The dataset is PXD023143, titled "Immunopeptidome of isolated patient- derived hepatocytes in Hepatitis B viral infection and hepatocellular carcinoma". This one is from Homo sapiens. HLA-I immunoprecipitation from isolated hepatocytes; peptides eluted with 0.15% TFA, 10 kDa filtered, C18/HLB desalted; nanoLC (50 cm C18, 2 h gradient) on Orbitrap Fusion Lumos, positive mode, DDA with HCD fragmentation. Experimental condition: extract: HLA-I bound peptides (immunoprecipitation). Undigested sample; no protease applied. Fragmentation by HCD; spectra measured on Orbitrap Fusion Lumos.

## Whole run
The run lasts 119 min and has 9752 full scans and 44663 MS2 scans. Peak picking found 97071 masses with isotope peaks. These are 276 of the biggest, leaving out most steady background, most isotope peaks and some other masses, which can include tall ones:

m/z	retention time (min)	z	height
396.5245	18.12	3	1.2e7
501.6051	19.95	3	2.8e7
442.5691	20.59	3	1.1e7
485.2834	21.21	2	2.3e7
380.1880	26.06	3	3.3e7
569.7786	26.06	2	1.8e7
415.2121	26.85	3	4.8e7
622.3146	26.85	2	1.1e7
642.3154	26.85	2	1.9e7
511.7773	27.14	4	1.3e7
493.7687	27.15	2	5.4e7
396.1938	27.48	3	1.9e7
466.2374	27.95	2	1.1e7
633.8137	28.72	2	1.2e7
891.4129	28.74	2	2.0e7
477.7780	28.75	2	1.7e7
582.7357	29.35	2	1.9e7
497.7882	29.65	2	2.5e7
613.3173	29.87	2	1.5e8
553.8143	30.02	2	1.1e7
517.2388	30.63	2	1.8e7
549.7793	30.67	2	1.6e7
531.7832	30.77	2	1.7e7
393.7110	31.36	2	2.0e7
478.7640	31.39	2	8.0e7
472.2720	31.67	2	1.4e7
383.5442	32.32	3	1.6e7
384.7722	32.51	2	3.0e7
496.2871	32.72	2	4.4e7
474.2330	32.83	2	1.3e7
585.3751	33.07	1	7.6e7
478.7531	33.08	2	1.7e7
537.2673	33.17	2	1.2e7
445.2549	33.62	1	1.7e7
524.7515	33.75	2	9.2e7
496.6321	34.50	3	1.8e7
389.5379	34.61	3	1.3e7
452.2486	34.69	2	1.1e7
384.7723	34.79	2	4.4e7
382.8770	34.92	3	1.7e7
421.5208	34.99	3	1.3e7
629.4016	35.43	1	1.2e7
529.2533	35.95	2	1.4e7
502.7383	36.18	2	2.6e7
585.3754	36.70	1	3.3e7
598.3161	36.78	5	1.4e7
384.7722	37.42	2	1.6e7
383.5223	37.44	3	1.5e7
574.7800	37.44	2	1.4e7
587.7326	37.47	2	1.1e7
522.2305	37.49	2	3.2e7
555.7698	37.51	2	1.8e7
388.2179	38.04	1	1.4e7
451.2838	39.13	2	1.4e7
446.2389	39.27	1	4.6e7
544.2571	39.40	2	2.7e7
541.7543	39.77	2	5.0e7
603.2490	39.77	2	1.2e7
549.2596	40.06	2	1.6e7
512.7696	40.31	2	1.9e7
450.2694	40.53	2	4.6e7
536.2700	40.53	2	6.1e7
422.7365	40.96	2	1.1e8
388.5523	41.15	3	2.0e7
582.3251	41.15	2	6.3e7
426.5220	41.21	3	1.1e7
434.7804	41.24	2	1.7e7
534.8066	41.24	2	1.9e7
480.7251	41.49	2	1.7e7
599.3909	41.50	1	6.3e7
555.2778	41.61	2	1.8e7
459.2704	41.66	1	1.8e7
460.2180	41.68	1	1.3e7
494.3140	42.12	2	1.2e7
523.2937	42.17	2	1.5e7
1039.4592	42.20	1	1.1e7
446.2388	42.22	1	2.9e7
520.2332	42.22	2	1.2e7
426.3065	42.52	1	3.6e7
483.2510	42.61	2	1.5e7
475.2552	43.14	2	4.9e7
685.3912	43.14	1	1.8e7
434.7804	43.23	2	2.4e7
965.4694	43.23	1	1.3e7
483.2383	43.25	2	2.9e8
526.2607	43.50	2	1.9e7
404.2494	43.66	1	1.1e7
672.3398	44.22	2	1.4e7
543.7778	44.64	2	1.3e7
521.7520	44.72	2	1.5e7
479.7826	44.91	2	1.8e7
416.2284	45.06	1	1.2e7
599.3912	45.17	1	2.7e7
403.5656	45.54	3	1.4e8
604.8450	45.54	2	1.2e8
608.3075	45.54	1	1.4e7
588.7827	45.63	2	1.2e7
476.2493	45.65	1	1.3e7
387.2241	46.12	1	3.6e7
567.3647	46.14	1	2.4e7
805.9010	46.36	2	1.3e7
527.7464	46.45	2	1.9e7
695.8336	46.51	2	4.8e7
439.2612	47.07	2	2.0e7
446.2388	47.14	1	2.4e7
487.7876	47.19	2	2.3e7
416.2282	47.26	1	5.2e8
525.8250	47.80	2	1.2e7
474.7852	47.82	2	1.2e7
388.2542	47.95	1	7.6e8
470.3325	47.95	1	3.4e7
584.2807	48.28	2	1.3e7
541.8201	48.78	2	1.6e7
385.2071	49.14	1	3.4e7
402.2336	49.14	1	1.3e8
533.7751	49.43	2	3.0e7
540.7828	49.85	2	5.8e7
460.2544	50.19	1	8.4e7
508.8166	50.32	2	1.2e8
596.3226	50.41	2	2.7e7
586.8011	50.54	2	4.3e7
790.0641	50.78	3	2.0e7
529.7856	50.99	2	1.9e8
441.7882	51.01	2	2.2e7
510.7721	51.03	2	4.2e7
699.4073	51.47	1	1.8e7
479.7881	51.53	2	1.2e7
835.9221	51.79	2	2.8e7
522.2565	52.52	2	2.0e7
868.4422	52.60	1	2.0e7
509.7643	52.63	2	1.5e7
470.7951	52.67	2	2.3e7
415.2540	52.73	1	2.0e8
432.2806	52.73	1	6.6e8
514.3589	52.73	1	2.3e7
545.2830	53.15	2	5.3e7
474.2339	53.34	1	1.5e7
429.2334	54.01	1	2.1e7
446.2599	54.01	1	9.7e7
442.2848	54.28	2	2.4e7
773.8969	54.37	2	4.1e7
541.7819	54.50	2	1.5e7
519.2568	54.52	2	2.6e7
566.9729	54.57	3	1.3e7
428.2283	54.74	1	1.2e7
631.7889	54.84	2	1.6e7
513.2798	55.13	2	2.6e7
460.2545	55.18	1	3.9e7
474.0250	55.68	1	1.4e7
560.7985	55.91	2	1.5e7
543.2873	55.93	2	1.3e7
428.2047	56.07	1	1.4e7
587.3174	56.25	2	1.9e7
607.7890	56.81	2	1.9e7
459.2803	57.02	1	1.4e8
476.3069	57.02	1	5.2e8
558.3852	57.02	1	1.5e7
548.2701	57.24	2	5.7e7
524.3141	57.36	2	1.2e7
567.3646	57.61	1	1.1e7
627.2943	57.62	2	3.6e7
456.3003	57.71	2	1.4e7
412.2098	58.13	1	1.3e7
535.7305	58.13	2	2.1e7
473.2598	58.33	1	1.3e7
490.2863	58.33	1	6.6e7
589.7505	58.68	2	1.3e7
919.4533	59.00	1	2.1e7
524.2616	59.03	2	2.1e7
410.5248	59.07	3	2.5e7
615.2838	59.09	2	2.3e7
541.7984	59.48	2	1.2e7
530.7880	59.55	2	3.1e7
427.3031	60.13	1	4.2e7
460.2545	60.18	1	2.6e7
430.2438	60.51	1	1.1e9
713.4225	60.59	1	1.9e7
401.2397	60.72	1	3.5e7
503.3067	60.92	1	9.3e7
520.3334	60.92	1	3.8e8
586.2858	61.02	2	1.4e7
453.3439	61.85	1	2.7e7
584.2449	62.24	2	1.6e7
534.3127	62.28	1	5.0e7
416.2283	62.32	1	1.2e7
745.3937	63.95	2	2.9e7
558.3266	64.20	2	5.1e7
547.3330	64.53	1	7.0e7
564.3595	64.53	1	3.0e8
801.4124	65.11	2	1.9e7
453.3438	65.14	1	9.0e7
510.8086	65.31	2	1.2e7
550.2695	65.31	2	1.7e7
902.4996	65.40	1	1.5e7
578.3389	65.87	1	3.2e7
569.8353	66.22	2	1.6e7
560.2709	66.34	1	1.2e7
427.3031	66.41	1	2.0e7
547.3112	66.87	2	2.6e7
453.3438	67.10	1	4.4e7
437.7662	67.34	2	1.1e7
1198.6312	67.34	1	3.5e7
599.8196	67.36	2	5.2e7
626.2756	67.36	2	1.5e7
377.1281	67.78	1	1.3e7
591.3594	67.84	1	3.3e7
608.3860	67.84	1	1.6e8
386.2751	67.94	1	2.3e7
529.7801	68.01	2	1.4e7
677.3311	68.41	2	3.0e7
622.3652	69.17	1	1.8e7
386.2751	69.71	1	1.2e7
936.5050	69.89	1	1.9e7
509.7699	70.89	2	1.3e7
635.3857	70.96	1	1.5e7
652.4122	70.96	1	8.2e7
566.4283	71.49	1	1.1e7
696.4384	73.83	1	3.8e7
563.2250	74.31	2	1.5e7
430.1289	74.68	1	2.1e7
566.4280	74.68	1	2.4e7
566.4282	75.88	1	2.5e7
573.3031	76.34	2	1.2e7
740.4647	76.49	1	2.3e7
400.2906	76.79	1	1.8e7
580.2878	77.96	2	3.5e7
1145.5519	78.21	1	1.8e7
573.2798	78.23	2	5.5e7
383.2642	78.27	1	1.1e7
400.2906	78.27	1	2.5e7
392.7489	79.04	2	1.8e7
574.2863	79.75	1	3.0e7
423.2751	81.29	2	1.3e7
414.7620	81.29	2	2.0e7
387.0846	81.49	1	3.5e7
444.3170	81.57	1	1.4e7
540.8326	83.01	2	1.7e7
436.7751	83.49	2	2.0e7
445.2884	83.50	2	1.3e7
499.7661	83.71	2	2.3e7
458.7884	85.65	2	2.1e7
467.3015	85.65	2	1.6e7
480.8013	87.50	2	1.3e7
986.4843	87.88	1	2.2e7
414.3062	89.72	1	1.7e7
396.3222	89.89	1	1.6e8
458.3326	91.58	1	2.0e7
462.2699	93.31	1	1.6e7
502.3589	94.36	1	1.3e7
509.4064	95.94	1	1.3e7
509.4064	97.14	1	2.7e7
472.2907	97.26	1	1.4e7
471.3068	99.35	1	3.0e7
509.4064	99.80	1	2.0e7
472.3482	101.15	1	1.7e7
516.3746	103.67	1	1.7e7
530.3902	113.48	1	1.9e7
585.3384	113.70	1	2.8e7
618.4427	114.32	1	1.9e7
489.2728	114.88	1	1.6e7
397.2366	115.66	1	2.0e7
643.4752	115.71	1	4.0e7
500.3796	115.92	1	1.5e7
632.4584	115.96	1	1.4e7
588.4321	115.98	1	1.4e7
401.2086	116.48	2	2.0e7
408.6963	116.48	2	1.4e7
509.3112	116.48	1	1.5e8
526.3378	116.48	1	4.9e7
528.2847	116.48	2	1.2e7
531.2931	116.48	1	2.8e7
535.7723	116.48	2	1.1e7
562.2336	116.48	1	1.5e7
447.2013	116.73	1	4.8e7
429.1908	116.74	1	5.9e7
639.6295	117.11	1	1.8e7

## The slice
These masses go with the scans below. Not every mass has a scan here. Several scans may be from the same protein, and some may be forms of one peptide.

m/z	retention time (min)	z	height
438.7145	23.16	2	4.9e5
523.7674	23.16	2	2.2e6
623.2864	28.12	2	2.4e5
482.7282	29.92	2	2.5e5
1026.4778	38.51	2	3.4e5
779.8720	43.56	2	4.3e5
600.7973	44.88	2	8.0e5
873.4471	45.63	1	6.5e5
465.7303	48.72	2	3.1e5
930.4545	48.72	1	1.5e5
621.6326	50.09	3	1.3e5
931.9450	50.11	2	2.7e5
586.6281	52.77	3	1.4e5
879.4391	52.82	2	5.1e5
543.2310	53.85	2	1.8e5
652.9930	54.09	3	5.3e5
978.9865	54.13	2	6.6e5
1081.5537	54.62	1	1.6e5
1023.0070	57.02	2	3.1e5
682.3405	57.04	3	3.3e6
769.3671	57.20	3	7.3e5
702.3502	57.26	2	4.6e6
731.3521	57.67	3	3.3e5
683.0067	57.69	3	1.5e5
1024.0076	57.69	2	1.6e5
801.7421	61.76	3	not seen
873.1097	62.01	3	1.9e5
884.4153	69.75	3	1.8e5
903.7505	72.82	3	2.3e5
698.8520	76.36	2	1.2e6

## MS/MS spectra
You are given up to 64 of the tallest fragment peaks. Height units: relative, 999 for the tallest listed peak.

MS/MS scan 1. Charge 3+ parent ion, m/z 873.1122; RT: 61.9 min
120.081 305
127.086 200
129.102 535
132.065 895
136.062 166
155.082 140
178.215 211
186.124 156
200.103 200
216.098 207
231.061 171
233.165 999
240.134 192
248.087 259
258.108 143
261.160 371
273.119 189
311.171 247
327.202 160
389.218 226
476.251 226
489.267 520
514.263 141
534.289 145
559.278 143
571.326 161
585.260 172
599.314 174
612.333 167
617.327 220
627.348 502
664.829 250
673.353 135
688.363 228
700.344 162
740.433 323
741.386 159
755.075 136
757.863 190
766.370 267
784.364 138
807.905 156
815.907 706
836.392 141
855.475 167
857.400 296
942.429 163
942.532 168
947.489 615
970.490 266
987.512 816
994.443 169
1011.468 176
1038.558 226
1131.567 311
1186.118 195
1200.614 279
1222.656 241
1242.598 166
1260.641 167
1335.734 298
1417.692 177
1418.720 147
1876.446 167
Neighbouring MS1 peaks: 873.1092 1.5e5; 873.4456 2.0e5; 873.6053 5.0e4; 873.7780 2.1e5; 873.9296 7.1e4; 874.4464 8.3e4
First choice: FIQSLKDDPSQSANVLGEAQKLND, firm, 99%
Protein: Immunoglobulin G-binding protein A (spa, P38507, Staphylococcus aureus), a common contaminant
Fragment matches: {"y2": 248.09, "y4": 489.27, "y5": 617.33, "y6": 688.36, "y9": 987.51, "y11": 1200.61, "b2": 261.16, "b3": 389.22, "b4": 476.25, "b8": 947.49, "b10": 1131.57, "b13": 1417.69, "b14^2+": 766.37, "b15^2+": 815.91, "y2-17": 231.06, "y5-18": 599.31, "y8-17": 857.40, "y9-17": 970.49, "y18-17^2+": 942.43, "b5-18": 571.33, "b9-17^2+": 514.26, "b11-17": 1242.60, "b12-18^2+": 664.83, "b13-18^2+": 700.34, "b14-17^2+": 757.86, "a2": 233.17, "AQ internal": 200.10, "QS internal": 216.10, "GEA internal": 258.11, "SAN internal": 273.12, "NVL internal": 327.20, "PSQSAN internal": 585.26, "F immonium": 120.08}

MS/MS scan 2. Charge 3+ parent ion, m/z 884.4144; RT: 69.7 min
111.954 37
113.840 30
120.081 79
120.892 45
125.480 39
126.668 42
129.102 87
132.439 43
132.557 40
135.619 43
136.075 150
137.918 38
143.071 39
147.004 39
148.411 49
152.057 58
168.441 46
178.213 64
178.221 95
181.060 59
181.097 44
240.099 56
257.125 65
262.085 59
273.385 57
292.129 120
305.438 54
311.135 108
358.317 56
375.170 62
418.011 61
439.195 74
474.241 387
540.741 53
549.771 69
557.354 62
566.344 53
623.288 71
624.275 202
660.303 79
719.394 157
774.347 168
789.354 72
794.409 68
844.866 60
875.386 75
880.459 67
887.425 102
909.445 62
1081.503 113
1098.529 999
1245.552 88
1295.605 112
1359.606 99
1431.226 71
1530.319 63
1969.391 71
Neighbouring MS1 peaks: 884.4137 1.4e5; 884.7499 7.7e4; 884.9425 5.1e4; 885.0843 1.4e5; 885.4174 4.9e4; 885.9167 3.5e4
First choice: EAQQNAFYQVLNM(ox)PNLNADQRNG, good, 90%
Protein: Immunoglobulin G-binding protein A (spa, P38507, Staphylococcus aureus), a common contaminant
Fragment matches: {"y4": 474.24, "y6": 660.30, "y7": 774.35, "y8": 887.43, "y10": 1098.53, "y10^2+": 549.77, "y11": 1245.55, "y11^2+": 623.29, "y12": 1359.61, "b7": 789.35, "y10-17": 1081.50, "y12-64": 1295.61, "b3-18": 311.14, "b4-18": 439.20, "b6-18": 624.28, "QQ internal": 257.13, "NM(ox) internal": 262.09, "YQ internal": 292.13, "LNM(ox) internal": 375.17, "F immonium": 120.08, "Y immonium": 136.08}

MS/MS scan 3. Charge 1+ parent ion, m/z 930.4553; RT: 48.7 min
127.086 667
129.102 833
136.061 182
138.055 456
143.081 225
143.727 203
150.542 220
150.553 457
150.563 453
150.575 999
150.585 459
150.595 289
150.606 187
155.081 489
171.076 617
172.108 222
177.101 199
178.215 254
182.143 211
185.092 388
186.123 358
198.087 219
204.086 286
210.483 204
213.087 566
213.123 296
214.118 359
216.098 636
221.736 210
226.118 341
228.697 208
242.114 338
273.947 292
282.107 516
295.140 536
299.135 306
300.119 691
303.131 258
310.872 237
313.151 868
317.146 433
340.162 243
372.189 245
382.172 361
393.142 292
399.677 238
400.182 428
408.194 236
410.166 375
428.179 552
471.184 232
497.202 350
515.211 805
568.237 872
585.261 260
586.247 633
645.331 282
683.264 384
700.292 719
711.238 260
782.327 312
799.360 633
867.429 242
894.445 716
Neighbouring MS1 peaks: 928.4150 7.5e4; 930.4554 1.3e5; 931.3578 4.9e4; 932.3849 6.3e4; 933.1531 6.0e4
First choice: DPSQSANVL, firm, 99%
Protein: Immunoglobulin G-binding protein A (spa, P38507, Staphylococcus aureus), a common contaminant
Fragment matches: {"b2": 213.09, "b3": 300.12, "b4": 428.18, "b5": 515.21, "b6": 586.25, "b7": 700.29, "b8": 799.36, "b4-18": 410.17, "b5-18": 497.20, "b6-18": 568.24, "b7-17": 683.26, "b8-17": 782.33, "a2": 185.09, "a4": 400.18, "PSQ-18 internal": 295.14, "SQS internal": 303.13, "PSQ internal": 313.15, "SANV internal": 372.19, "PSQSAN internal": 585.26}

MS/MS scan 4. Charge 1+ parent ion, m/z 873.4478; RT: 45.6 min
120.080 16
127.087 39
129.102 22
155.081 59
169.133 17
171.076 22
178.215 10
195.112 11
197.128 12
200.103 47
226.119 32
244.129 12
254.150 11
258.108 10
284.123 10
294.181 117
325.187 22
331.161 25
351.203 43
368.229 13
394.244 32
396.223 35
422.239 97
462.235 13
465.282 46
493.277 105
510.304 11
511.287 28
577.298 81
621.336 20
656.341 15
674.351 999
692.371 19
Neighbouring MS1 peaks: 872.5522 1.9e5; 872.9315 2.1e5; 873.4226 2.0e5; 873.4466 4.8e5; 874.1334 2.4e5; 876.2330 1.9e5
First choice: AQPPVGAAY, firm, 99%
Protein: CDK5 regulatory subunit-associated protein 2 (CDK5RAP2, Q96SN8)
Fragment matches: {"y6": 577.30, "y7": 674.35, "b2": 200.10, "b5": 493.28, "b7": 621.34, "b8": 692.37, "a5": 465.28, "PV-28 internal": 169.13, "PP internal": 195.11, "PV internal": 197.13, "QP internal": 226.12, "PVG internal": 254.15, "PPV internal": 294.18, "PVGA internal": 325.19, "PPVG internal": 351.20, "PVGAA internal": 396.22, "QPPV internal": 422.24}

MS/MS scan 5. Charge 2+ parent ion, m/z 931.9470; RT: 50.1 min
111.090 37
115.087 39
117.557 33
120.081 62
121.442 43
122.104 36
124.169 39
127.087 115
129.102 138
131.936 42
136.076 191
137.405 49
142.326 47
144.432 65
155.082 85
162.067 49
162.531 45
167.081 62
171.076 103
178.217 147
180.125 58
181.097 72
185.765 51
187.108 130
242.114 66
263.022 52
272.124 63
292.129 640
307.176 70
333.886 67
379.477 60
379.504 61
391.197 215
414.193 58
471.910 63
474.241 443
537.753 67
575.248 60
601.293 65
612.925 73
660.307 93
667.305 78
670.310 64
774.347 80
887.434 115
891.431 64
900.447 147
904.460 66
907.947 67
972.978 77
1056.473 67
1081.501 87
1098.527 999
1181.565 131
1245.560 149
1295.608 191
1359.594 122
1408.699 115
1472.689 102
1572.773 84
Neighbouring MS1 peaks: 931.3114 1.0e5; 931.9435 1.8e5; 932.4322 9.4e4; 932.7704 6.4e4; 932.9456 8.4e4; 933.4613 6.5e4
Against scan 2, the neutral mass is about 788.34 Da lighter. Recurring here: scan 2's y4, y6, y7, y8, y10, y11 and y12.
First choice: YQVLNM(ox)PNLNADQRNG, firm, 99%
Protein: Immunoglobulin G-binding protein A (spa, P38507, Staphylococcus aureus), a common contaminant
Fragment matches: {"y4": 474.24, "y6": 660.31, "y7": 774.35, "y8": 887.43, "y10": 1098.53, "y11": 1245.56, "y12": 1359.59, "y13": 1472.69, "b2": 292.13, "b3": 391.20, "y10-17": 1081.50, "y11-64": 1181.57, "y12-64": 1295.61, "y13-64": 1408.70, "b5-17": 601.29, "Y immonium": 136.08}

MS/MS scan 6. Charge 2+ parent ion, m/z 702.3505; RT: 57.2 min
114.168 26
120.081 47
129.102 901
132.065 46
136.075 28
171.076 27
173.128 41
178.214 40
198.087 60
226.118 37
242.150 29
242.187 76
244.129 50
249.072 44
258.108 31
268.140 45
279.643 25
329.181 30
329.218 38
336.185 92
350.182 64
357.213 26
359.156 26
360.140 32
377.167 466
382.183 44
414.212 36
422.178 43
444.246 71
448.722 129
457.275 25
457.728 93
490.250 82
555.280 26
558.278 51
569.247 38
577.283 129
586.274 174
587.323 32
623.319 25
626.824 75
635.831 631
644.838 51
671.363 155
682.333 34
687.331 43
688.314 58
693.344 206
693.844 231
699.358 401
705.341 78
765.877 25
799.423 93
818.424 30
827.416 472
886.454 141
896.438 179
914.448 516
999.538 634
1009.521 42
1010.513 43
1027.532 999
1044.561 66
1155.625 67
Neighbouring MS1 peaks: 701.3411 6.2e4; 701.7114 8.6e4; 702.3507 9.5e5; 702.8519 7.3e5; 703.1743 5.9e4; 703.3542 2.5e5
First choice: (pyro)-QRNGFIQSLKDD, firm, 99%
Protein: Immunoglobulin G-binding protein A (spa, P38507, Staphylococcus aureus), a common contaminant
Fragment matches: {"y2": 249.07, "y3": 377.17, "y4": 490.25, "y5": 577.28, "y6": 705.34, "y7": 818.42, "b2": 268.14, "b3": 382.18, "b5": 586.27, "b6": 699.36, "b6^2+": 350.18, "b7": 827.42, "b7^2+": 414.21, "b8": 914.45, "b8^2+": 457.73, "b9": 1027.53, "b10": 1155.63, "b11^2+": 635.83, "y3-18": 359.16, "y3-17": 360.14, "y6-18": 687.33, "y6-17": 688.31, "b4-17": 422.18, "b5-17": 569.25, "b6-17": 682.33, "b8-18": 896.44, "b8-18^2+": 448.72, "b9-18": 1009.52, "b9-17": 1010.51, "b11-18^2+": 626.82, "a5": 558.28, "a6": 671.36, "a7": 799.42, "a8": 886.45, "a9": 999.54, "precursor-18^2+": 693.34, "IQ internal": 242.15, "LK internal": 242.19, "KD internal": 244.13, "IQS internal": 329.18, "SLK internal": 329.22, "LKD internal": 357.21, "SLKD internal": 444.25, "QSLK internal": 457.28, "F immonium": 120.08, "precursor-18^2+ isotope": 693.84}

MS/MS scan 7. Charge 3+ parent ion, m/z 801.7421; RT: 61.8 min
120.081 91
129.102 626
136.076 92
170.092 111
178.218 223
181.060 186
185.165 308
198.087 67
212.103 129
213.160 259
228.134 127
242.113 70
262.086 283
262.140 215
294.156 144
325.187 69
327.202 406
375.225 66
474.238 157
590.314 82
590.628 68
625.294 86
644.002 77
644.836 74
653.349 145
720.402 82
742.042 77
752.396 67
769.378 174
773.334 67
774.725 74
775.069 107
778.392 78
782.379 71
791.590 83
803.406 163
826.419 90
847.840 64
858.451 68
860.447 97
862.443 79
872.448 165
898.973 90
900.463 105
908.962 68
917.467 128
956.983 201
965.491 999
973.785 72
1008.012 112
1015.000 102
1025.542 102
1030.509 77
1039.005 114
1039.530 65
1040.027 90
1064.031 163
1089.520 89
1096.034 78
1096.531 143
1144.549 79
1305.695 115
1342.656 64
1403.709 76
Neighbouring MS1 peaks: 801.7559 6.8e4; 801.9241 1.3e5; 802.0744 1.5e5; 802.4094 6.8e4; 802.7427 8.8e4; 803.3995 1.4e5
First choice: VLNM(ox)PNLNADQRNGFIQSLKD, good, 90%
Protein: Immunoglobulin G-binding protein A (spa, P38507, Staphylococcus aureus), a common contaminant
Fragment matches: {"y2": 262.14, "y3": 375.23, "y5": 590.31, "y11": 1305.70, "y11^2+": 653.35, "y14^2+": 803.41, "y17^2+": 965.49, "y18^2+": 1039.01, "y19^2+": 1096.03, "b2": 213.16, "b3": 327.20, "b4": 474.24, "b18^2+": 1015.00, "y11-17^2+": 644.84, "y17-17^2+": 956.98, "y19-64^2+": 1064.03, "a2": 185.17, "PN internal": 212.10, "LN internal": 228.13, "NM(ox) internal": 262.09, "PNL internal": 325.19, "PNLNAD internal": 625.29, "F immonium": 120.08, "y19^2+ isotope": 1096.53}

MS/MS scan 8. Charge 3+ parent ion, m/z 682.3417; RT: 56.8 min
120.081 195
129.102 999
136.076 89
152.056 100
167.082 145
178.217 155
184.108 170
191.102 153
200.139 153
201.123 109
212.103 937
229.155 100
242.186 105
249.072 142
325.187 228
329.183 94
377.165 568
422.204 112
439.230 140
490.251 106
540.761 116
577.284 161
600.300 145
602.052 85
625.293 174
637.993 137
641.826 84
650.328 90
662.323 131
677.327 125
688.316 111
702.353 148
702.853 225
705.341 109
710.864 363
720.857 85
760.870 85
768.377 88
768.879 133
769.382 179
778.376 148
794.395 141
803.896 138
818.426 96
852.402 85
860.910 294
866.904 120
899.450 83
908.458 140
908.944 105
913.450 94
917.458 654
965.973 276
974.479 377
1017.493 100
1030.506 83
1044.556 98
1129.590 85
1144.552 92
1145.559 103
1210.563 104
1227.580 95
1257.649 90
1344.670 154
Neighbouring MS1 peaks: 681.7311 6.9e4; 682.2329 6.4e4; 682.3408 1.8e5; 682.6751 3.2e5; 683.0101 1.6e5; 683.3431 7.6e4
Compared with scan 6, the neutral mass is about 641.32 Da heavier. The peaks in common include scan 6's y2, y3, y4, y5, y6 and y7. Moved by the same mass: scan 6's b5 to 1227.58 (b11 here).
First choice: PNLNADQRNGFIQSLKDD, firm, 99%
Protein: Immunoglobulin G-binding protein A (spa, P38507, Staphylococcus aureus), a common contaminant
Fragment matches: {"y2": 249.07, "y3": 377.17, "y4": 490.25, "y5": 577.28, "y6": 705.34, "y7": 818.43, "y12^2+": 710.86, "y13^2+": 768.38, "y14^2+": 803.90, "y15^2+": 860.91, "y16^2+": 917.46, "y17^2+": 974.48, "b2": 212.10, "b3": 325.19, "b4": 439.23, "b6": 625.29, "b10^2+": 540.76, "b11": 1227.58, "y6-17": 688.32, "y12-17^2+": 702.35, "y15-17^2+": 852.40, "y16-18^2+": 908.46, "y16-17^2+": 908.94, "y17-17^2+": 965.97, "b4-17": 422.20, "b11-17": 1210.56, "b12-17^2+": 662.32, "b14-18^2+": 769.38, "a2": 184.11, "SL internal": 201.12, "LK internal": 242.19, "IQS internal": 329.18, "F immonium": 120.08, "y12-17^2+ isotope": 702.85, "y13^2+ isotope": 768.88}

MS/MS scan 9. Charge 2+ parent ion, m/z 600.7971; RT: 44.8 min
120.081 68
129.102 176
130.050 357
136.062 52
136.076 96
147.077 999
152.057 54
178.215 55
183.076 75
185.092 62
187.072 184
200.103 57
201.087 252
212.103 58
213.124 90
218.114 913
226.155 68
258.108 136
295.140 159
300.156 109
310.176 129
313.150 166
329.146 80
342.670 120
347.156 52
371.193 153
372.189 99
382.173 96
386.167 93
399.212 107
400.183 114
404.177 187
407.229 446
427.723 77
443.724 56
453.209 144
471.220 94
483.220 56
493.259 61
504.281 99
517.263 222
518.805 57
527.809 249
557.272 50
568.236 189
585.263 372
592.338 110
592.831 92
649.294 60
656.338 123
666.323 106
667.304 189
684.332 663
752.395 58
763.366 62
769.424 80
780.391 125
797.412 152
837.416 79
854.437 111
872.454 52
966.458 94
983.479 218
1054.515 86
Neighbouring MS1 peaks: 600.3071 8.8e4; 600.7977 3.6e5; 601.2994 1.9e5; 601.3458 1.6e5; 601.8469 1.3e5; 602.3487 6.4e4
First choice: PSQSANVLGEAQ, firm, 99%
Protein: Immunoglobulin G-binding protein A (spa, P38507, Staphylococcus aureus), a common contaminant
Fragment matches: {"y1": 147.08, "y2": 218.11, "y3": 347.16, "y4": 404.18, "y5": 517.26, "b2": 185.09, "b3": 313.15, "b4": 400.18, "b5": 471.22, "b6": 585.26, "b7": 684.33, "b8": 797.41, "b9": 854.44, "b10": 983.48, "b11": 1054.52, "y1-17": 130.05, "y2-18": 200.10, "y2-17": 201.09, "y3-18": 329.15, "y4-18": 386.17, "b3-18": 295.14, "b4-18": 382.17, "b5-18": 453.21, "b6-17": 568.24, "b7-18": 666.32, "b7-17": 667.30, "b8-17": 780.39, "b9-17": 837.42, "b10-17": 966.46, "a4": 372.19, "a7": 656.34, "a8": 769.42, "GE internal": 187.07, "GEA internal": 258.11, "LGE internal": 300.16, "LGEA internal": 371.19}

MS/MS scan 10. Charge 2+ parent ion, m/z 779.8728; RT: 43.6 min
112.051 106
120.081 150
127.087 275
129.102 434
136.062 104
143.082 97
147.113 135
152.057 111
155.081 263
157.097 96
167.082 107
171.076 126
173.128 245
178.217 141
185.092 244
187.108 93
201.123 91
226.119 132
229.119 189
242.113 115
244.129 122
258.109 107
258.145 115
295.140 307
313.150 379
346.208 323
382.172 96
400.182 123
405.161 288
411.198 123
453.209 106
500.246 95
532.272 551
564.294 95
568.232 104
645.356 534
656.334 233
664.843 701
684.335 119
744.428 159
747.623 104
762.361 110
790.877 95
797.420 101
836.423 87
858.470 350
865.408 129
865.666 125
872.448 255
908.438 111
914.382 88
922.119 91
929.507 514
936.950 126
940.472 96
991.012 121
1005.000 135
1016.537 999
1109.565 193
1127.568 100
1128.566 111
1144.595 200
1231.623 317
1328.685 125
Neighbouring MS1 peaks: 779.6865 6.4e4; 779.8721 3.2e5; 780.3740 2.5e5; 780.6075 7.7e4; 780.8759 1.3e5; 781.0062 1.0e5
First choice: DDPSQSANVLGEAQK, firm, 99%
Protein: Immunoglobulin G-binding protein A (spa, P38507, Staphylococcus aureus), a common contaminant
Fragment matches: {"y1": 147.11, "y3": 346.21, "y5": 532.27, "y6": 645.36, "y7": 744.43, "y8": 858.47, "y9": 929.51, "y10": 1016.54, "y11": 1144.60, "y12": 1231.62, "y13": 1328.69, "y13^2+": 664.84, "b9": 914.38, "y1-18": 129.10, "y2-17": 258.15, "y11-17": 1127.57, "y13-17^2+": 656.33, "PS-28 internal": 157.10, "PS-18 internal": 167.08, "PS internal": 185.09, "GEA internal": 258.11, "PSQ-18 internal": 295.14, "PSQ internal": 313.15, "PSQS internal": 400.18, "y11-17 isotope": 1128.57}

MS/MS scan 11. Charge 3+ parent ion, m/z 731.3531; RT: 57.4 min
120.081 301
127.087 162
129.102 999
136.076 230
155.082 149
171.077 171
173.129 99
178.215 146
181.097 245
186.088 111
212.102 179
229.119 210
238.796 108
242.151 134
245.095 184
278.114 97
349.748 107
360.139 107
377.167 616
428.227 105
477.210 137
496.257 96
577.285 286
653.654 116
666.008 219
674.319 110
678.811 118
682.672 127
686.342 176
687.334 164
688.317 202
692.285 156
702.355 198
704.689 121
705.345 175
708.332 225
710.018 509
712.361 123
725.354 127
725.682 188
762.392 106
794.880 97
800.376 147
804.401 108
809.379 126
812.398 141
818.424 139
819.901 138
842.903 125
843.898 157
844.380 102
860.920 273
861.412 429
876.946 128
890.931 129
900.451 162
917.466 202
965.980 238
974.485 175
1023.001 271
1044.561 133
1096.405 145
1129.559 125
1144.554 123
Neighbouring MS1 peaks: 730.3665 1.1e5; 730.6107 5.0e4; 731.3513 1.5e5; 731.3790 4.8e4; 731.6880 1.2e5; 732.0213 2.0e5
Relative to scan 8, the neutral mass is about 147.03 Da heavier. The peaks in common include scan 8's y3, y5, y6, y7, y15^2+, y16^2+ and y17^2+.
First choice: M(ox)PNLNADQRNGFIQSLKDD, good, 90%
Protein: Immunoglobulin G-binding protein A (spa, P38507, Staphylococcus aureus), a common contaminant
Fragment matches: {"y3": 377.17, "y5": 577.29, "y6": 705.35, "y7": 818.42, "y15^2+": 860.92, "y16^2+": 917.47, "y17^2+": 974.49, "y18^2+": 1023.00, "b2": 245.10, "y3-17": 360.14, "y6-18": 687.33, "y6-17": 688.32, "y12-17^2+": 702.36, "y14-18^2+": 794.88, "y17-17^2+": 965.98, "b2-64": 181.10, "b7-64": 708.33, "b12-18^2+": 678.81, "b15-18^2+": 842.90, "precursor-64^3+": 710.02, "precursor-18^3+": 725.35, "precursor-17^3+": 725.68, "F immonium": 120.08}

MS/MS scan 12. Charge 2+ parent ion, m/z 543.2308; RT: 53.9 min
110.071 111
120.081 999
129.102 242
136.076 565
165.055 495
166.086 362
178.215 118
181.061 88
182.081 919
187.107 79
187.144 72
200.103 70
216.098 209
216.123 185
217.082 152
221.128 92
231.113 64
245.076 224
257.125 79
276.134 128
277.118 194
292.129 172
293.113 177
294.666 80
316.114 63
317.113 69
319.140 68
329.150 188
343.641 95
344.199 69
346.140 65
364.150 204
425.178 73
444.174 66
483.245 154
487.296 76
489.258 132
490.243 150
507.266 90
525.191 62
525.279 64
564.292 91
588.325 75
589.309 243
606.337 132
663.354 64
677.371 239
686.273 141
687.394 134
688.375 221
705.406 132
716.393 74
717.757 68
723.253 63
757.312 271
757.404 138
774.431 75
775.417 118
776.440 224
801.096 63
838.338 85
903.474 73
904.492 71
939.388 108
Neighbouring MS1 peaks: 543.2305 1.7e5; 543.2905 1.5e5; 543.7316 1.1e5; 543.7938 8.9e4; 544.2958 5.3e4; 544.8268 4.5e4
First choice: DEAQQNAFY, firm, 99%
Protein: Immunoglobulin G-binding protein A (spa, P38507, Staphylococcus aureus), a common contaminant
Fragment matches: {"y1": 182.08, "y2": 329.15, "b2": 245.08, "b3": 316.11, "b4": 444.17, "b6": 686.27, "b7": 757.31, "a2": 217.08, "F immonium": 120.08, "Y immonium": 136.08}

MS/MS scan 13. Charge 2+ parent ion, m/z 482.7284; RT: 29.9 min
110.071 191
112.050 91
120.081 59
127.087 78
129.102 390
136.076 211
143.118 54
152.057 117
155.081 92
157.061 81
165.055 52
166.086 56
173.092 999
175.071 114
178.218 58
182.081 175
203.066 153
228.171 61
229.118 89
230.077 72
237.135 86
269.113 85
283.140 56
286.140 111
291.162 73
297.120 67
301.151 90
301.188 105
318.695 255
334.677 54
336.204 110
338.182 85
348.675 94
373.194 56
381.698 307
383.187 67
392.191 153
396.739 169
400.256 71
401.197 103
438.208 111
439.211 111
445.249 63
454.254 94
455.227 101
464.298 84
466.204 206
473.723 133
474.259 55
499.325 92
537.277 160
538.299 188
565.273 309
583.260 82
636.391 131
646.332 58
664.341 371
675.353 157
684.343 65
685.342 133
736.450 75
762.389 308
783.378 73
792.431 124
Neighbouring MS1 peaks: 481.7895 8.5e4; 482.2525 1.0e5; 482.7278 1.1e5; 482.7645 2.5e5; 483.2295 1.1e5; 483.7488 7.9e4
First choice: SDSHRLSY, firm, 99%
Protein: Neuropeptide Y receptor type 1 (NPY1R, P25929)
Fragment matches: {"y1": 182.08, "y2": 269.11, "y4": 538.30, "y5": 675.35, "y5^2+": 338.18, "y6": 762.39, "y6^2+": 381.70, "y7^2+": 439.21, "b2": 203.07, "b5": 583.26, "b6^2+": 348.68, "b7": 783.38, "b7^2+": 392.19, "b7-18^2+": 383.19, "a2": 175.07, "precursor-18^2+": 473.72, "H immonium": 110.07, "Y immonium": 136.08}

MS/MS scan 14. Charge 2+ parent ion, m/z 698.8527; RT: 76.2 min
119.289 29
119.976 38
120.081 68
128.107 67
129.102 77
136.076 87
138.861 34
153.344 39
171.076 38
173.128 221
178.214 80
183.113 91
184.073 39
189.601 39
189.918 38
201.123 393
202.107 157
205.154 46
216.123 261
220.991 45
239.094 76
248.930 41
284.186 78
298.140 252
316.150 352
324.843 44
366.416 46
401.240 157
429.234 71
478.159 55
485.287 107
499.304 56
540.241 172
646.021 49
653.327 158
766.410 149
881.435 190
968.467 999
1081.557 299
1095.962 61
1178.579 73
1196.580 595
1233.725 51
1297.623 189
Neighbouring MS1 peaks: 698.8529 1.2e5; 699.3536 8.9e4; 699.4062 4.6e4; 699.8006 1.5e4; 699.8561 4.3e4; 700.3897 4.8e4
First choice: VTDISDLIRDSY, firm, 99%
Protein: TBC1 domain family member 8 (TBC1D8, O95759)
Fragment matches: {"y4": 540.24, "y5": 653.33, "y6": 766.41, "y7": 881.44, "y8": 968.47, "y9": 1081.56, "y10": 1196.58, "y11": 1297.62, "b2": 201.12, "b3": 316.15, "b4": 429.23, "y10-18": 1178.58, "b2-18": 183.11, "b3-18": 298.14, "a2": 173.13, "a4": 401.24, "Y immonium": 136.08}

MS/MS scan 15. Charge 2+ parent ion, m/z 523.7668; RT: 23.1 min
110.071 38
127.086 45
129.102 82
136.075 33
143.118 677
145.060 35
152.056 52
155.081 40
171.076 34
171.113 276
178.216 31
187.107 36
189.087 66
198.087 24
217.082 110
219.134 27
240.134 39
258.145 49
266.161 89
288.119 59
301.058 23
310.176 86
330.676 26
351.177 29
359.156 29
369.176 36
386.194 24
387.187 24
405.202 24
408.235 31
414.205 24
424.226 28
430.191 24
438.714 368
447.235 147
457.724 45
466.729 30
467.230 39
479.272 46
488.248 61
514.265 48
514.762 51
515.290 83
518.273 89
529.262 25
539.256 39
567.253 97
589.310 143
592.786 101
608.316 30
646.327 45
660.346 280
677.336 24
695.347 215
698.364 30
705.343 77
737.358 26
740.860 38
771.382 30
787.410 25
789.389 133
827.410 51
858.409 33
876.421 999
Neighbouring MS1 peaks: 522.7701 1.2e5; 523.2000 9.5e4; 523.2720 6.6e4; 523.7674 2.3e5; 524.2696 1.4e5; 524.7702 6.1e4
First choice: AVSEAAAHKY, firm, 99%
Protein: Ficolin-3 (FCN3, O75636)
Fragment matches: {"y2": 310.18, "y3": 447.24, "y4": 518.27, "y5": 589.31, "y6": 660.35, "y6^2+": 330.68, "y7": 789.39, "y8": 876.42, "y8^2+": 438.71, "y9^2+": 488.25, "b2": 171.11, "b3": 258.15, "b4": 387.19, "b6": 529.26, "b8": 737.36, "y7-18": 771.38, "y7-18^2+": 386.19, "y8-18": 858.41, "b3-18": 240.13, "b9-18^2+": 424.23, "a2": 143.12, "precursor-18^2+": 514.76, "VS internal": 187.11, "SE-28 internal": 189.09, "SE internal": 217.08, "HK internal": 266.16, "SEA internal": 288.12, "AAAH internal": 351.18, "SEAA internal": 359.16, "AAHK internal": 408.24, "H immonium": 110.07, "Y immonium": 136.08}

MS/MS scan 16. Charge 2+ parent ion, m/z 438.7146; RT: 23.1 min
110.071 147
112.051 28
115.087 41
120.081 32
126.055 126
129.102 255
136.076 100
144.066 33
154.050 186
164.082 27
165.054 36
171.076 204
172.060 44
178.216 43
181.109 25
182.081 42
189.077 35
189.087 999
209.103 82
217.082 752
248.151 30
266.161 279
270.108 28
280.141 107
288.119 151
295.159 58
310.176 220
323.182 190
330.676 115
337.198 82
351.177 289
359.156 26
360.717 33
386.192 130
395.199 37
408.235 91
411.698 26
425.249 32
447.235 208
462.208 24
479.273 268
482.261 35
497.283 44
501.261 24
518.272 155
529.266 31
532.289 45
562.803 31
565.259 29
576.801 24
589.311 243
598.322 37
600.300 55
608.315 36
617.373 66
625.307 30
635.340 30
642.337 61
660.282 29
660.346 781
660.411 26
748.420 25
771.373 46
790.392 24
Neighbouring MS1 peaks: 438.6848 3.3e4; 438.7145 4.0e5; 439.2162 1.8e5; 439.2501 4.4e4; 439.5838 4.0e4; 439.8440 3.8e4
Compared with scan 15, the neutral mass is about 170.10 Da lighter. Shared peaks include scan 15's y2, y3, y4, y5, y6 and y6^2+. Shifted by that mass: that scan's b4 to 217.08 (b2 here), b6 to 359.16 (b4 here).
First choice: SEAAAHKY, firm, 99%
Protein: Ficolin-3 (FCN3, O75636)
Fragment matches: {"y1": 182.08, "y2": 310.18, "y3": 447.24, "y4": 518.27, "y5": 589.31, "y5^2+": 295.16, "y6": 660.35, "y6^2+": 330.68, "y7^2+": 395.20, "b2": 217.08, "b3": 288.12, "b4": 359.16, "y7-18": 771.37, "y7-18^2+": 386.19, "b3-18": 270.11, "a2": 189.09, "AH-28 internal": 181.11, "AH internal": 209.10, "HK internal": 266.16, "AAH internal": 280.14, "AHK internal": 337.20, "AAAH internal": 351.18, "AAHK internal": 408.24, "H immonium": 110.07, "Y immonium": 136.08}

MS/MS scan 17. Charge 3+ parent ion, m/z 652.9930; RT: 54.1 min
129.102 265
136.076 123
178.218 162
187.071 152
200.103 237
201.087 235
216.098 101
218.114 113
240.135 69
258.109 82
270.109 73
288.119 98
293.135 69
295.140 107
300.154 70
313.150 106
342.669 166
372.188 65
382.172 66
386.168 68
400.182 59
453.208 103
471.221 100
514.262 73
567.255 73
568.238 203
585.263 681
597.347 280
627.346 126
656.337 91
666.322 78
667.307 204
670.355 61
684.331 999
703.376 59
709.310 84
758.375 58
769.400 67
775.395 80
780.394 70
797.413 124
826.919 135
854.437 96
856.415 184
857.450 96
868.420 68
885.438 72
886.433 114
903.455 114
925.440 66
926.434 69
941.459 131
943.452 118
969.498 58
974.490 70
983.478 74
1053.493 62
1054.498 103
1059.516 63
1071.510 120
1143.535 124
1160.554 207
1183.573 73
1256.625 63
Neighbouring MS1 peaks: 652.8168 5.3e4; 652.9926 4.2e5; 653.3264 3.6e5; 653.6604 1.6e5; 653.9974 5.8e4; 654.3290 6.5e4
Relative to scan 9, the neutral mass is about 756.38 Da heavier. The peaks in common include that scan's b3, b4, b5, b6, b7, b8, b9 and b10. Shifted by that mass: that scan's y1 to 903.46 (y8 here), y2 to 974.49 (y9 here), y4 to 1160.55 (y11 here).
First choice: PSQSANVLGEAQKLNDSQA, firm, 99%
Protein: Immunoglobulin G-binding protein A (spa, P38507, Staphylococcus aureus), a common contaminant
Fragment matches: {"y2": 218.11, "y7": 775.40, "y8": 903.46, "y9": 974.49, "y11": 1160.55, "b3": 313.15, "b4": 400.18, "b5": 471.22, "b6": 585.26, "b7": 684.33, "b8": 797.41, "b9": 854.44, "b10": 983.48, "b15^2+": 769.40, "b16^2+": 826.92, "y2-18": 200.10, "y2-17": 201.09, "y3-17": 288.12, "y7-17": 758.38, "y8-18": 885.44, "y8-17": 886.43, "y11-17": 1143.54, "b3-18": 295.14, "b4-18": 382.17, "b5-18": 453.21, "b6-18": 567.26, "b6-17": 568.24, "b7-18": 666.32, "b7-17": 667.31, "b8-17": 780.39, "b14-18^2+": 703.38, "a4": 372.19, "a7": 656.34, "GE internal": 187.07, "SQ internal": 216.10, "GEA internal": 258.11, "LGE internal": 300.15, "GEAQ internal": 386.17}

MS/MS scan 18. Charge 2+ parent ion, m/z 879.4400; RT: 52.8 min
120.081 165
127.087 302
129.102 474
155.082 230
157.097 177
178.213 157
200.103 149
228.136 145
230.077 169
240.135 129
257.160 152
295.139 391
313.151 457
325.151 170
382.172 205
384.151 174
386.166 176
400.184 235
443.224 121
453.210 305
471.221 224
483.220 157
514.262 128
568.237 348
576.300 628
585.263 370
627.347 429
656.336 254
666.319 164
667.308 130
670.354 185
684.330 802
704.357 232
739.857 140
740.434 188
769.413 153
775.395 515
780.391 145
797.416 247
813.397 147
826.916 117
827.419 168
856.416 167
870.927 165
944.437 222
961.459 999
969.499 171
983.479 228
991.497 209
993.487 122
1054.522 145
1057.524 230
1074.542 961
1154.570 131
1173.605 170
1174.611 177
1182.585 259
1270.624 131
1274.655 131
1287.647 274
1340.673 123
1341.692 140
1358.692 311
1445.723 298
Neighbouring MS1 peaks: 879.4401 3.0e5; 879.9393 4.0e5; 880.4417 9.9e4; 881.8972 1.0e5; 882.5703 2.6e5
Relative to scan 17, the neutral mass is about 199.09 Da lighter. The peaks in common include that scan's b3, b4, b5, b6, b7, b8, b10 and b16^2+. Shifted by that mass: scan 17's y7 to 576.30 (y5 here), y8 to 704.36 (y6 here), y9 to 775.40 (y7 here), y11 to 961.46 (y9 here).
First choice: PSQSANVLGEAQKLNDS, firm, 99%
Protein: Immunoglobulin G-binding protein A (spa, P38507, Staphylococcus aureus), a common contaminant
Fragment matches: {"y5": 576.30, "y6": 704.36, "y7": 775.40, "y9": 961.46, "y10": 1074.54, "y11": 1173.61, "y12": 1287.65, "y13": 1358.69, "y14": 1445.72, "b3": 313.15, "b4": 400.18, "b5": 471.22, "b6": 585.26, "b7": 684.33, "b8": 797.42, "b10": 983.48, "b11": 1054.52, "b12": 1182.59, "b16^2+": 826.92, "y9-17": 944.44, "y10-17": 1057.52, "y12-17": 1270.62, "y13-18": 1340.67, "b3-18": 295.14, "b4-18": 382.17, "b5-18": 453.21, "b6-17": 568.24, "b7-18": 666.32, "b7-17": 667.31, "b8-17": 780.39, "a2": 157.10, "a5": 443.22, "a7": 656.34, "precursor-17^2+": 870.93, "AQ internal": 200.10, "LN internal": 228.14, "ND internal": 230.08, "QK internal": 257.16, "GEAQ internal": 386.17, "b16^2+ isotope": 827.42, "y11 isotope": 1174.61}

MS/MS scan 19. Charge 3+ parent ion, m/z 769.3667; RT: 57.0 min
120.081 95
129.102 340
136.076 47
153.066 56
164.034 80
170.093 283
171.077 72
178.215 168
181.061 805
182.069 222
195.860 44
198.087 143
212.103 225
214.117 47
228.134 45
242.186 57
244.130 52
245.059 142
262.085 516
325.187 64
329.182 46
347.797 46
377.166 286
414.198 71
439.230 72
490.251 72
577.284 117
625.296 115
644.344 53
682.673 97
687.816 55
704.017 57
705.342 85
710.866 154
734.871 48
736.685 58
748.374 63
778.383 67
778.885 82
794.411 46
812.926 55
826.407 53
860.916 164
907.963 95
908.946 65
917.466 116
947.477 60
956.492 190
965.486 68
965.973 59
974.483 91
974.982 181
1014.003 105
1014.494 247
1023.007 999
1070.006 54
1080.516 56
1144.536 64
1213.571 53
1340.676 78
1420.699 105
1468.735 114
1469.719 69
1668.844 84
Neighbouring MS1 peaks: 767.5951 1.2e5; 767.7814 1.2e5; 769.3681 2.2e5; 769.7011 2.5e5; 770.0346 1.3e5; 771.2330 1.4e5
Against scan 11, this peptide measures about 114.04 Da heavier. Recurring here: that scan's y3, y5, y6, y15^2+, y16^2+, y17^2+ and y18^2+.
First choice: NM(ox)PNLNADQRNGFIQSLKDD, firm, 99%
Protein: Immunoglobulin G-binding protein A (spa, P38507, Staphylococcus aureus), a common contaminant
Fragment matches: {"y3": 377.17, "y4": 490.25, "y5": 577.28, "y6": 705.34, "y8": 965.49, "y12^2+": 710.87, "y15^2+": 860.92, "y16^2+": 917.47, "y17^2+": 974.48, "y18^2+": 1023.01, "b2": 262.09, "y8-18": 947.48, "y16-17^2+": 908.95, "y17-17^2+": 965.97, "y18-18^2+": 1014.00, "y18-17^2+": 1014.49, "b2-64": 198.09, "b2-17": 245.06, "PN internal": 212.10, "NL internal": 228.13, "LK internal": 242.19, "KD internal": 244.13, "PNL internal": 325.19, "IQS internal": 329.18, "LNAD internal": 414.20, "PNLN internal": 439.23, "PNLNAD internal": 625.30, "F immonium": 120.08, "y17^2+ isotope": 974.98}

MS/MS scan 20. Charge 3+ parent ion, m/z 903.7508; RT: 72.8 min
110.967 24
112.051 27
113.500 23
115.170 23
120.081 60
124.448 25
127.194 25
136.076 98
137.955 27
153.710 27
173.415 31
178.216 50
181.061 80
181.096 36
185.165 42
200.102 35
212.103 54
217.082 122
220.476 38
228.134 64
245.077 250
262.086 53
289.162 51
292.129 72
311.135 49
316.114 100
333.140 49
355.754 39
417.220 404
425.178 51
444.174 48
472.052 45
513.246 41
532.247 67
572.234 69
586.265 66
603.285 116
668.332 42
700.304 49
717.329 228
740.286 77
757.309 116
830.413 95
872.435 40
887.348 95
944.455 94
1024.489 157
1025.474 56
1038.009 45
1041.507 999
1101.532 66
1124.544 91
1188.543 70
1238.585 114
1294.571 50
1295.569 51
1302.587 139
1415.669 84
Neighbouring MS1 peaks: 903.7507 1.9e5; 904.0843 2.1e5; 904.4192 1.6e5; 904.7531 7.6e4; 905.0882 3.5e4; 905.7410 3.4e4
Against scan 12, the neutral mass is about 1623.78 Da heavier. The peaks in common include scan 12's b2, b3, b4 and b7.
First choice: DEAQQNAFYQVLNM(ox)PNLNADQRN, firm, 99%
Protein: Immunoglobulin G-binding protein A (spa, P38507, Staphylococcus aureus), a common contaminant
Fragment matches: {"y2": 289.16, "y3": 417.22, "y4": 532.25, "y5": 603.29, "y6": 717.33, "y7": 830.41, "y8": 944.46, "y9": 1041.51, "y10": 1188.54, "y11": 1302.59, "y12": 1415.67, "b2": 245.08, "b3": 316.11, "b4": 444.17, "b5": 572.23, "b7": 757.31, "b11": 1294.57, "y6-17": 700.30, "y9-17": 1024.49, "y10-64": 1124.54, "y11-64": 1238.59, "b7-17": 740.29, "b8-17": 887.35, "a2": 217.08, "AQ internal": 200.10, "PN internal": 212.10, "QV internal": 228.13, "NM(ox) internal": 262.09, "YQ internal": 292.13, "F immonium": 120.08, "Y immonium": 136.08, "b11 isotope": 1295.57}

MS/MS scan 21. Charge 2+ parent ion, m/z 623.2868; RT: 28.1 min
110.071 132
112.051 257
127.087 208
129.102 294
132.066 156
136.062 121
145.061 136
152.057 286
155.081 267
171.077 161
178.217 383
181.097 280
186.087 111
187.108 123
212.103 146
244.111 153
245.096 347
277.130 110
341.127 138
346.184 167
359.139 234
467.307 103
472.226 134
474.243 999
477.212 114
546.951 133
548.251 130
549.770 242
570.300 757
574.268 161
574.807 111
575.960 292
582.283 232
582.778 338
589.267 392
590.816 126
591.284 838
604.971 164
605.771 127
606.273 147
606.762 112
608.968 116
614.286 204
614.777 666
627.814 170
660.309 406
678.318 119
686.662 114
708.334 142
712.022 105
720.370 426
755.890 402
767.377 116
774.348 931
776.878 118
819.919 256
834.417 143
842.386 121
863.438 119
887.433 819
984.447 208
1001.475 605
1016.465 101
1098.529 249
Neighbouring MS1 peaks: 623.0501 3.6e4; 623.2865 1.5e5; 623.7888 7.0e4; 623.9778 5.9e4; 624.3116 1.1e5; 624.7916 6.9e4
Compared with scan 5, this peptide measures about 617.32 Da lighter. Shared peaks include that scan's y4, y6, y7, y8 and y10.
First choice: M(ox)PNLNADQRNG, firm, 99%
Protein: Immunoglobulin G-binding protein A (spa, P38507, Staphylococcus aureus), a common contaminant
Fragment matches: {"y3": 346.18, "y4": 474.24, "y5": 589.27, "y6": 660.31, "y7": 774.35, "y8": 887.43, "y9": 1001.48, "y10": 1098.53, "y10^2+": 549.77, "b2": 245.10, "b3": 359.14, "b4": 472.23, "y9-17": 984.45, "b2-64": 181.10, "b3-18": 341.13, "b7-64": 708.33, "precursor-64^2+": 591.28, "precursor-18^2+": 614.29, "precursor-17^2+": 614.78, "NA internal": 186.09, "PN internal": 212.10}

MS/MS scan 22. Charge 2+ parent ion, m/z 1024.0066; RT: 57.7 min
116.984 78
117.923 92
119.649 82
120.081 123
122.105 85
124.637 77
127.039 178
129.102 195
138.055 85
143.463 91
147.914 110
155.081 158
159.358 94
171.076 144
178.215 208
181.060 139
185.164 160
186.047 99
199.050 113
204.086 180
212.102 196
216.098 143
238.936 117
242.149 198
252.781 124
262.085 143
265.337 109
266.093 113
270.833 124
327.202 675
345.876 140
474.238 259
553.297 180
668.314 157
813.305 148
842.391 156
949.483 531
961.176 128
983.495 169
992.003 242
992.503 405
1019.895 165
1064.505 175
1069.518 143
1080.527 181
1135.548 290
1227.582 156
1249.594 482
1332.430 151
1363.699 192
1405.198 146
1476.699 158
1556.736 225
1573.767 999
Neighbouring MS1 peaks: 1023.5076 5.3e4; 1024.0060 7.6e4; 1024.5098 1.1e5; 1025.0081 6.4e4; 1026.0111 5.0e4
Against scan 7, the neutral mass is about 356.21 Da lighter. Shared peaks include that scan's b3 and b4. Moved by the same mass: that scan's y11 to 949.48 (y8 here).
First choice: VLNM(ox)PNLNADQRNGFIQS, good, 90%
Protein: Immunoglobulin G-binding protein A (spa, P38507, Staphylococcus aureus), a common contaminant
Fragment matches: {"y8": 949.48, "y9": 1064.51, "y10": 1135.55, "y11": 1249.59, "y14": 1573.77, "b3": 327.20, "b4": 474.24, "b9": 983.50, "y2-18": 216.10, "y14-17": 1556.74, "b15-17^2+": 842.39, "a2": 185.16, "precursor-64^2+": 992.00, "PN internal": 212.10, "IQ internal": 242.15, "NM(ox) internal": 262.09, "F immonium": 120.08, "precursor-64^2+ isotope": 992.50}

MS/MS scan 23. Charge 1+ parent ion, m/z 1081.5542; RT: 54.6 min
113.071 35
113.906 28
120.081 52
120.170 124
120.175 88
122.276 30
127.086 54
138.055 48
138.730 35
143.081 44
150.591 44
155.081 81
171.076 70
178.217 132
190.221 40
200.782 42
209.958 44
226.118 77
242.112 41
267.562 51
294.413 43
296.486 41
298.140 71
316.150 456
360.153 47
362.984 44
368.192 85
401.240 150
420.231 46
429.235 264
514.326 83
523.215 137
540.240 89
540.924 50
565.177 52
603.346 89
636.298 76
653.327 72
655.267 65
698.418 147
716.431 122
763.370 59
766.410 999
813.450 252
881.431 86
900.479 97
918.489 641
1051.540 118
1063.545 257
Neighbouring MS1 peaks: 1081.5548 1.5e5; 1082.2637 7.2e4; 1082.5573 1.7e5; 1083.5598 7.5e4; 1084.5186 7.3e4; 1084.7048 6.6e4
Compared with scan 14, the neutral mass is about 315.14 Da lighter. Recurring here: that scan's y4, y5, y6 and y7.
First choice: ISDLIRDSY, firm, 99%
Protein: TBC1 domain family member 8 (TBC1D8, O95759)
Fragment matches: {"y4": 540.24, "y5": 653.33, "y6": 766.41, "y7": 881.43, "b3": 316.15, "b4": 429.24, "b6": 698.42, "b7": 813.45, "b8": 900.48, "y4-17": 523.22, "y5-17": 636.30, "a4": 401.24, "precursor-18": 1063.55}

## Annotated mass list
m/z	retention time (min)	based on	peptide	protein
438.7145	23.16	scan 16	SEAAAHKY	FCN3
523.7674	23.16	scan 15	AVSEAAAHKY	FCN3
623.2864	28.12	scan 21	M(ox)PNLNADQRNG	spa of Staphylococcus aureus, a contaminant
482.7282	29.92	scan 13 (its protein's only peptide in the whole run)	SDSHRLSY	NPY1R (rests on one peptide)
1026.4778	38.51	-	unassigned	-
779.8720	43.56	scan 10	DDPSQSANVLGEAQK	spa of Staphylococcus aureus, a contaminant
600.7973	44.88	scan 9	PSQSANVLGEAQ	spa of Staphylococcus aureus, a contaminant
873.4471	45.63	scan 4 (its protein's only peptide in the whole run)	AQPPVGAAY	CDK5RAP2 (rests on one peptide)
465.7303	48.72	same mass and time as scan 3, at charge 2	DPSQSANVL	spa of Staphylococcus aureus, a contaminant
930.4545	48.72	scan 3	DPSQSANVL	spa of Staphylococcus aureus, a contaminant
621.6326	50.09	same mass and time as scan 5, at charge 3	YQVLNM(ox)PNLNADQRNG	spa of Staphylococcus aureus, a contaminant
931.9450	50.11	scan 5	YQVLNM(ox)PNLNADQRNG	spa of Staphylococcus aureus, a contaminant
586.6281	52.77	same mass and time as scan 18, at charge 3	PSQSANVLGEAQKLNDS	spa of Staphylococcus aureus, a contaminant
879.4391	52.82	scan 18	PSQSANVLGEAQKLNDS	spa of Staphylococcus aureus, a contaminant
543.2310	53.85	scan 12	DEAQQNAFY	spa of Staphylococcus aureus, a contaminant
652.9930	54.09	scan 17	PSQSANVLGEAQKLNDSQA	spa of Staphylococcus aureus, a contaminant
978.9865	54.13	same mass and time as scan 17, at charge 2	PSQSANVLGEAQKLNDSQA	spa of Staphylococcus aureus, a contaminant
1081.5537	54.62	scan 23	ISDLIRDSY	TBC1D8
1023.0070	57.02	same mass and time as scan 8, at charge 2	PNLNADQRNGFIQSLKDD	spa of Staphylococcus aureus, a contaminant
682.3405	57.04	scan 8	PNLNADQRNGFIQSLKDD	spa of Staphylococcus aureus, a contaminant
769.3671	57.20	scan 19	NM(ox)PNLNADQRNGFIQSLKDD	spa of Staphylococcus aureus, a contaminant
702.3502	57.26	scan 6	(pyro)-QRNGFIQSLKDD	spa of Staphylococcus aureus, a contaminant
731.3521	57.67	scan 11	M(ox)PNLNADQRNGFIQSLKDD	spa of Staphylococcus aureus, a contaminant
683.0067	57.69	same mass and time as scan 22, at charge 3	VLNM(ox)PNLNADQRNGFIQS	spa of Staphylococcus aureus, a contaminant
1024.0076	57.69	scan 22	VLNM(ox)PNLNADQRNGFIQS	spa of Staphylococcus aureus, a contaminant
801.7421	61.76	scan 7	VLNM(ox)PNLNADQRNGFIQSLKD	spa of Staphylococcus aureus, a contaminant
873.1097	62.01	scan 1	FIQSLKDDPSQSANVLGEAQKLND	spa of Staphylococcus aureus, a contaminant
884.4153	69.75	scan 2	EAQQNAFYQVLNM(ox)PNLNADQRNG	spa of Staphylococcus aureus, a contaminant
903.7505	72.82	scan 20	DEAQQNAFYQVLNM(ox)PNLNADQRN	spa of Staphylococcus aureus, a contaminant
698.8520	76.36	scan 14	VTDISDLIRDSY	TBC1D8

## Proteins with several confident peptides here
- Scans 1, 2, 3, 5, 6, 7, 8, 9, 10, 11, 12, 17, 18, 19, 20, 21 and 22: 17 peptides of Immunoglobulin G-binding protein A (spa, P38507, Staphylococcus aureus), a common contaminant. These scans cover residues 40-90 of its 508 residues.
- Scans 14 and 23: 2 peptides of TBC1 domain family member 8 (TBC1D8, O95759). These scans cover residues 757-768 of its 1140 residues.
- Scans 15 and 16: 2 peptides of Ficolin-3 (FCN3, O75636). These scans cover residues 268-277 of its 299 residues.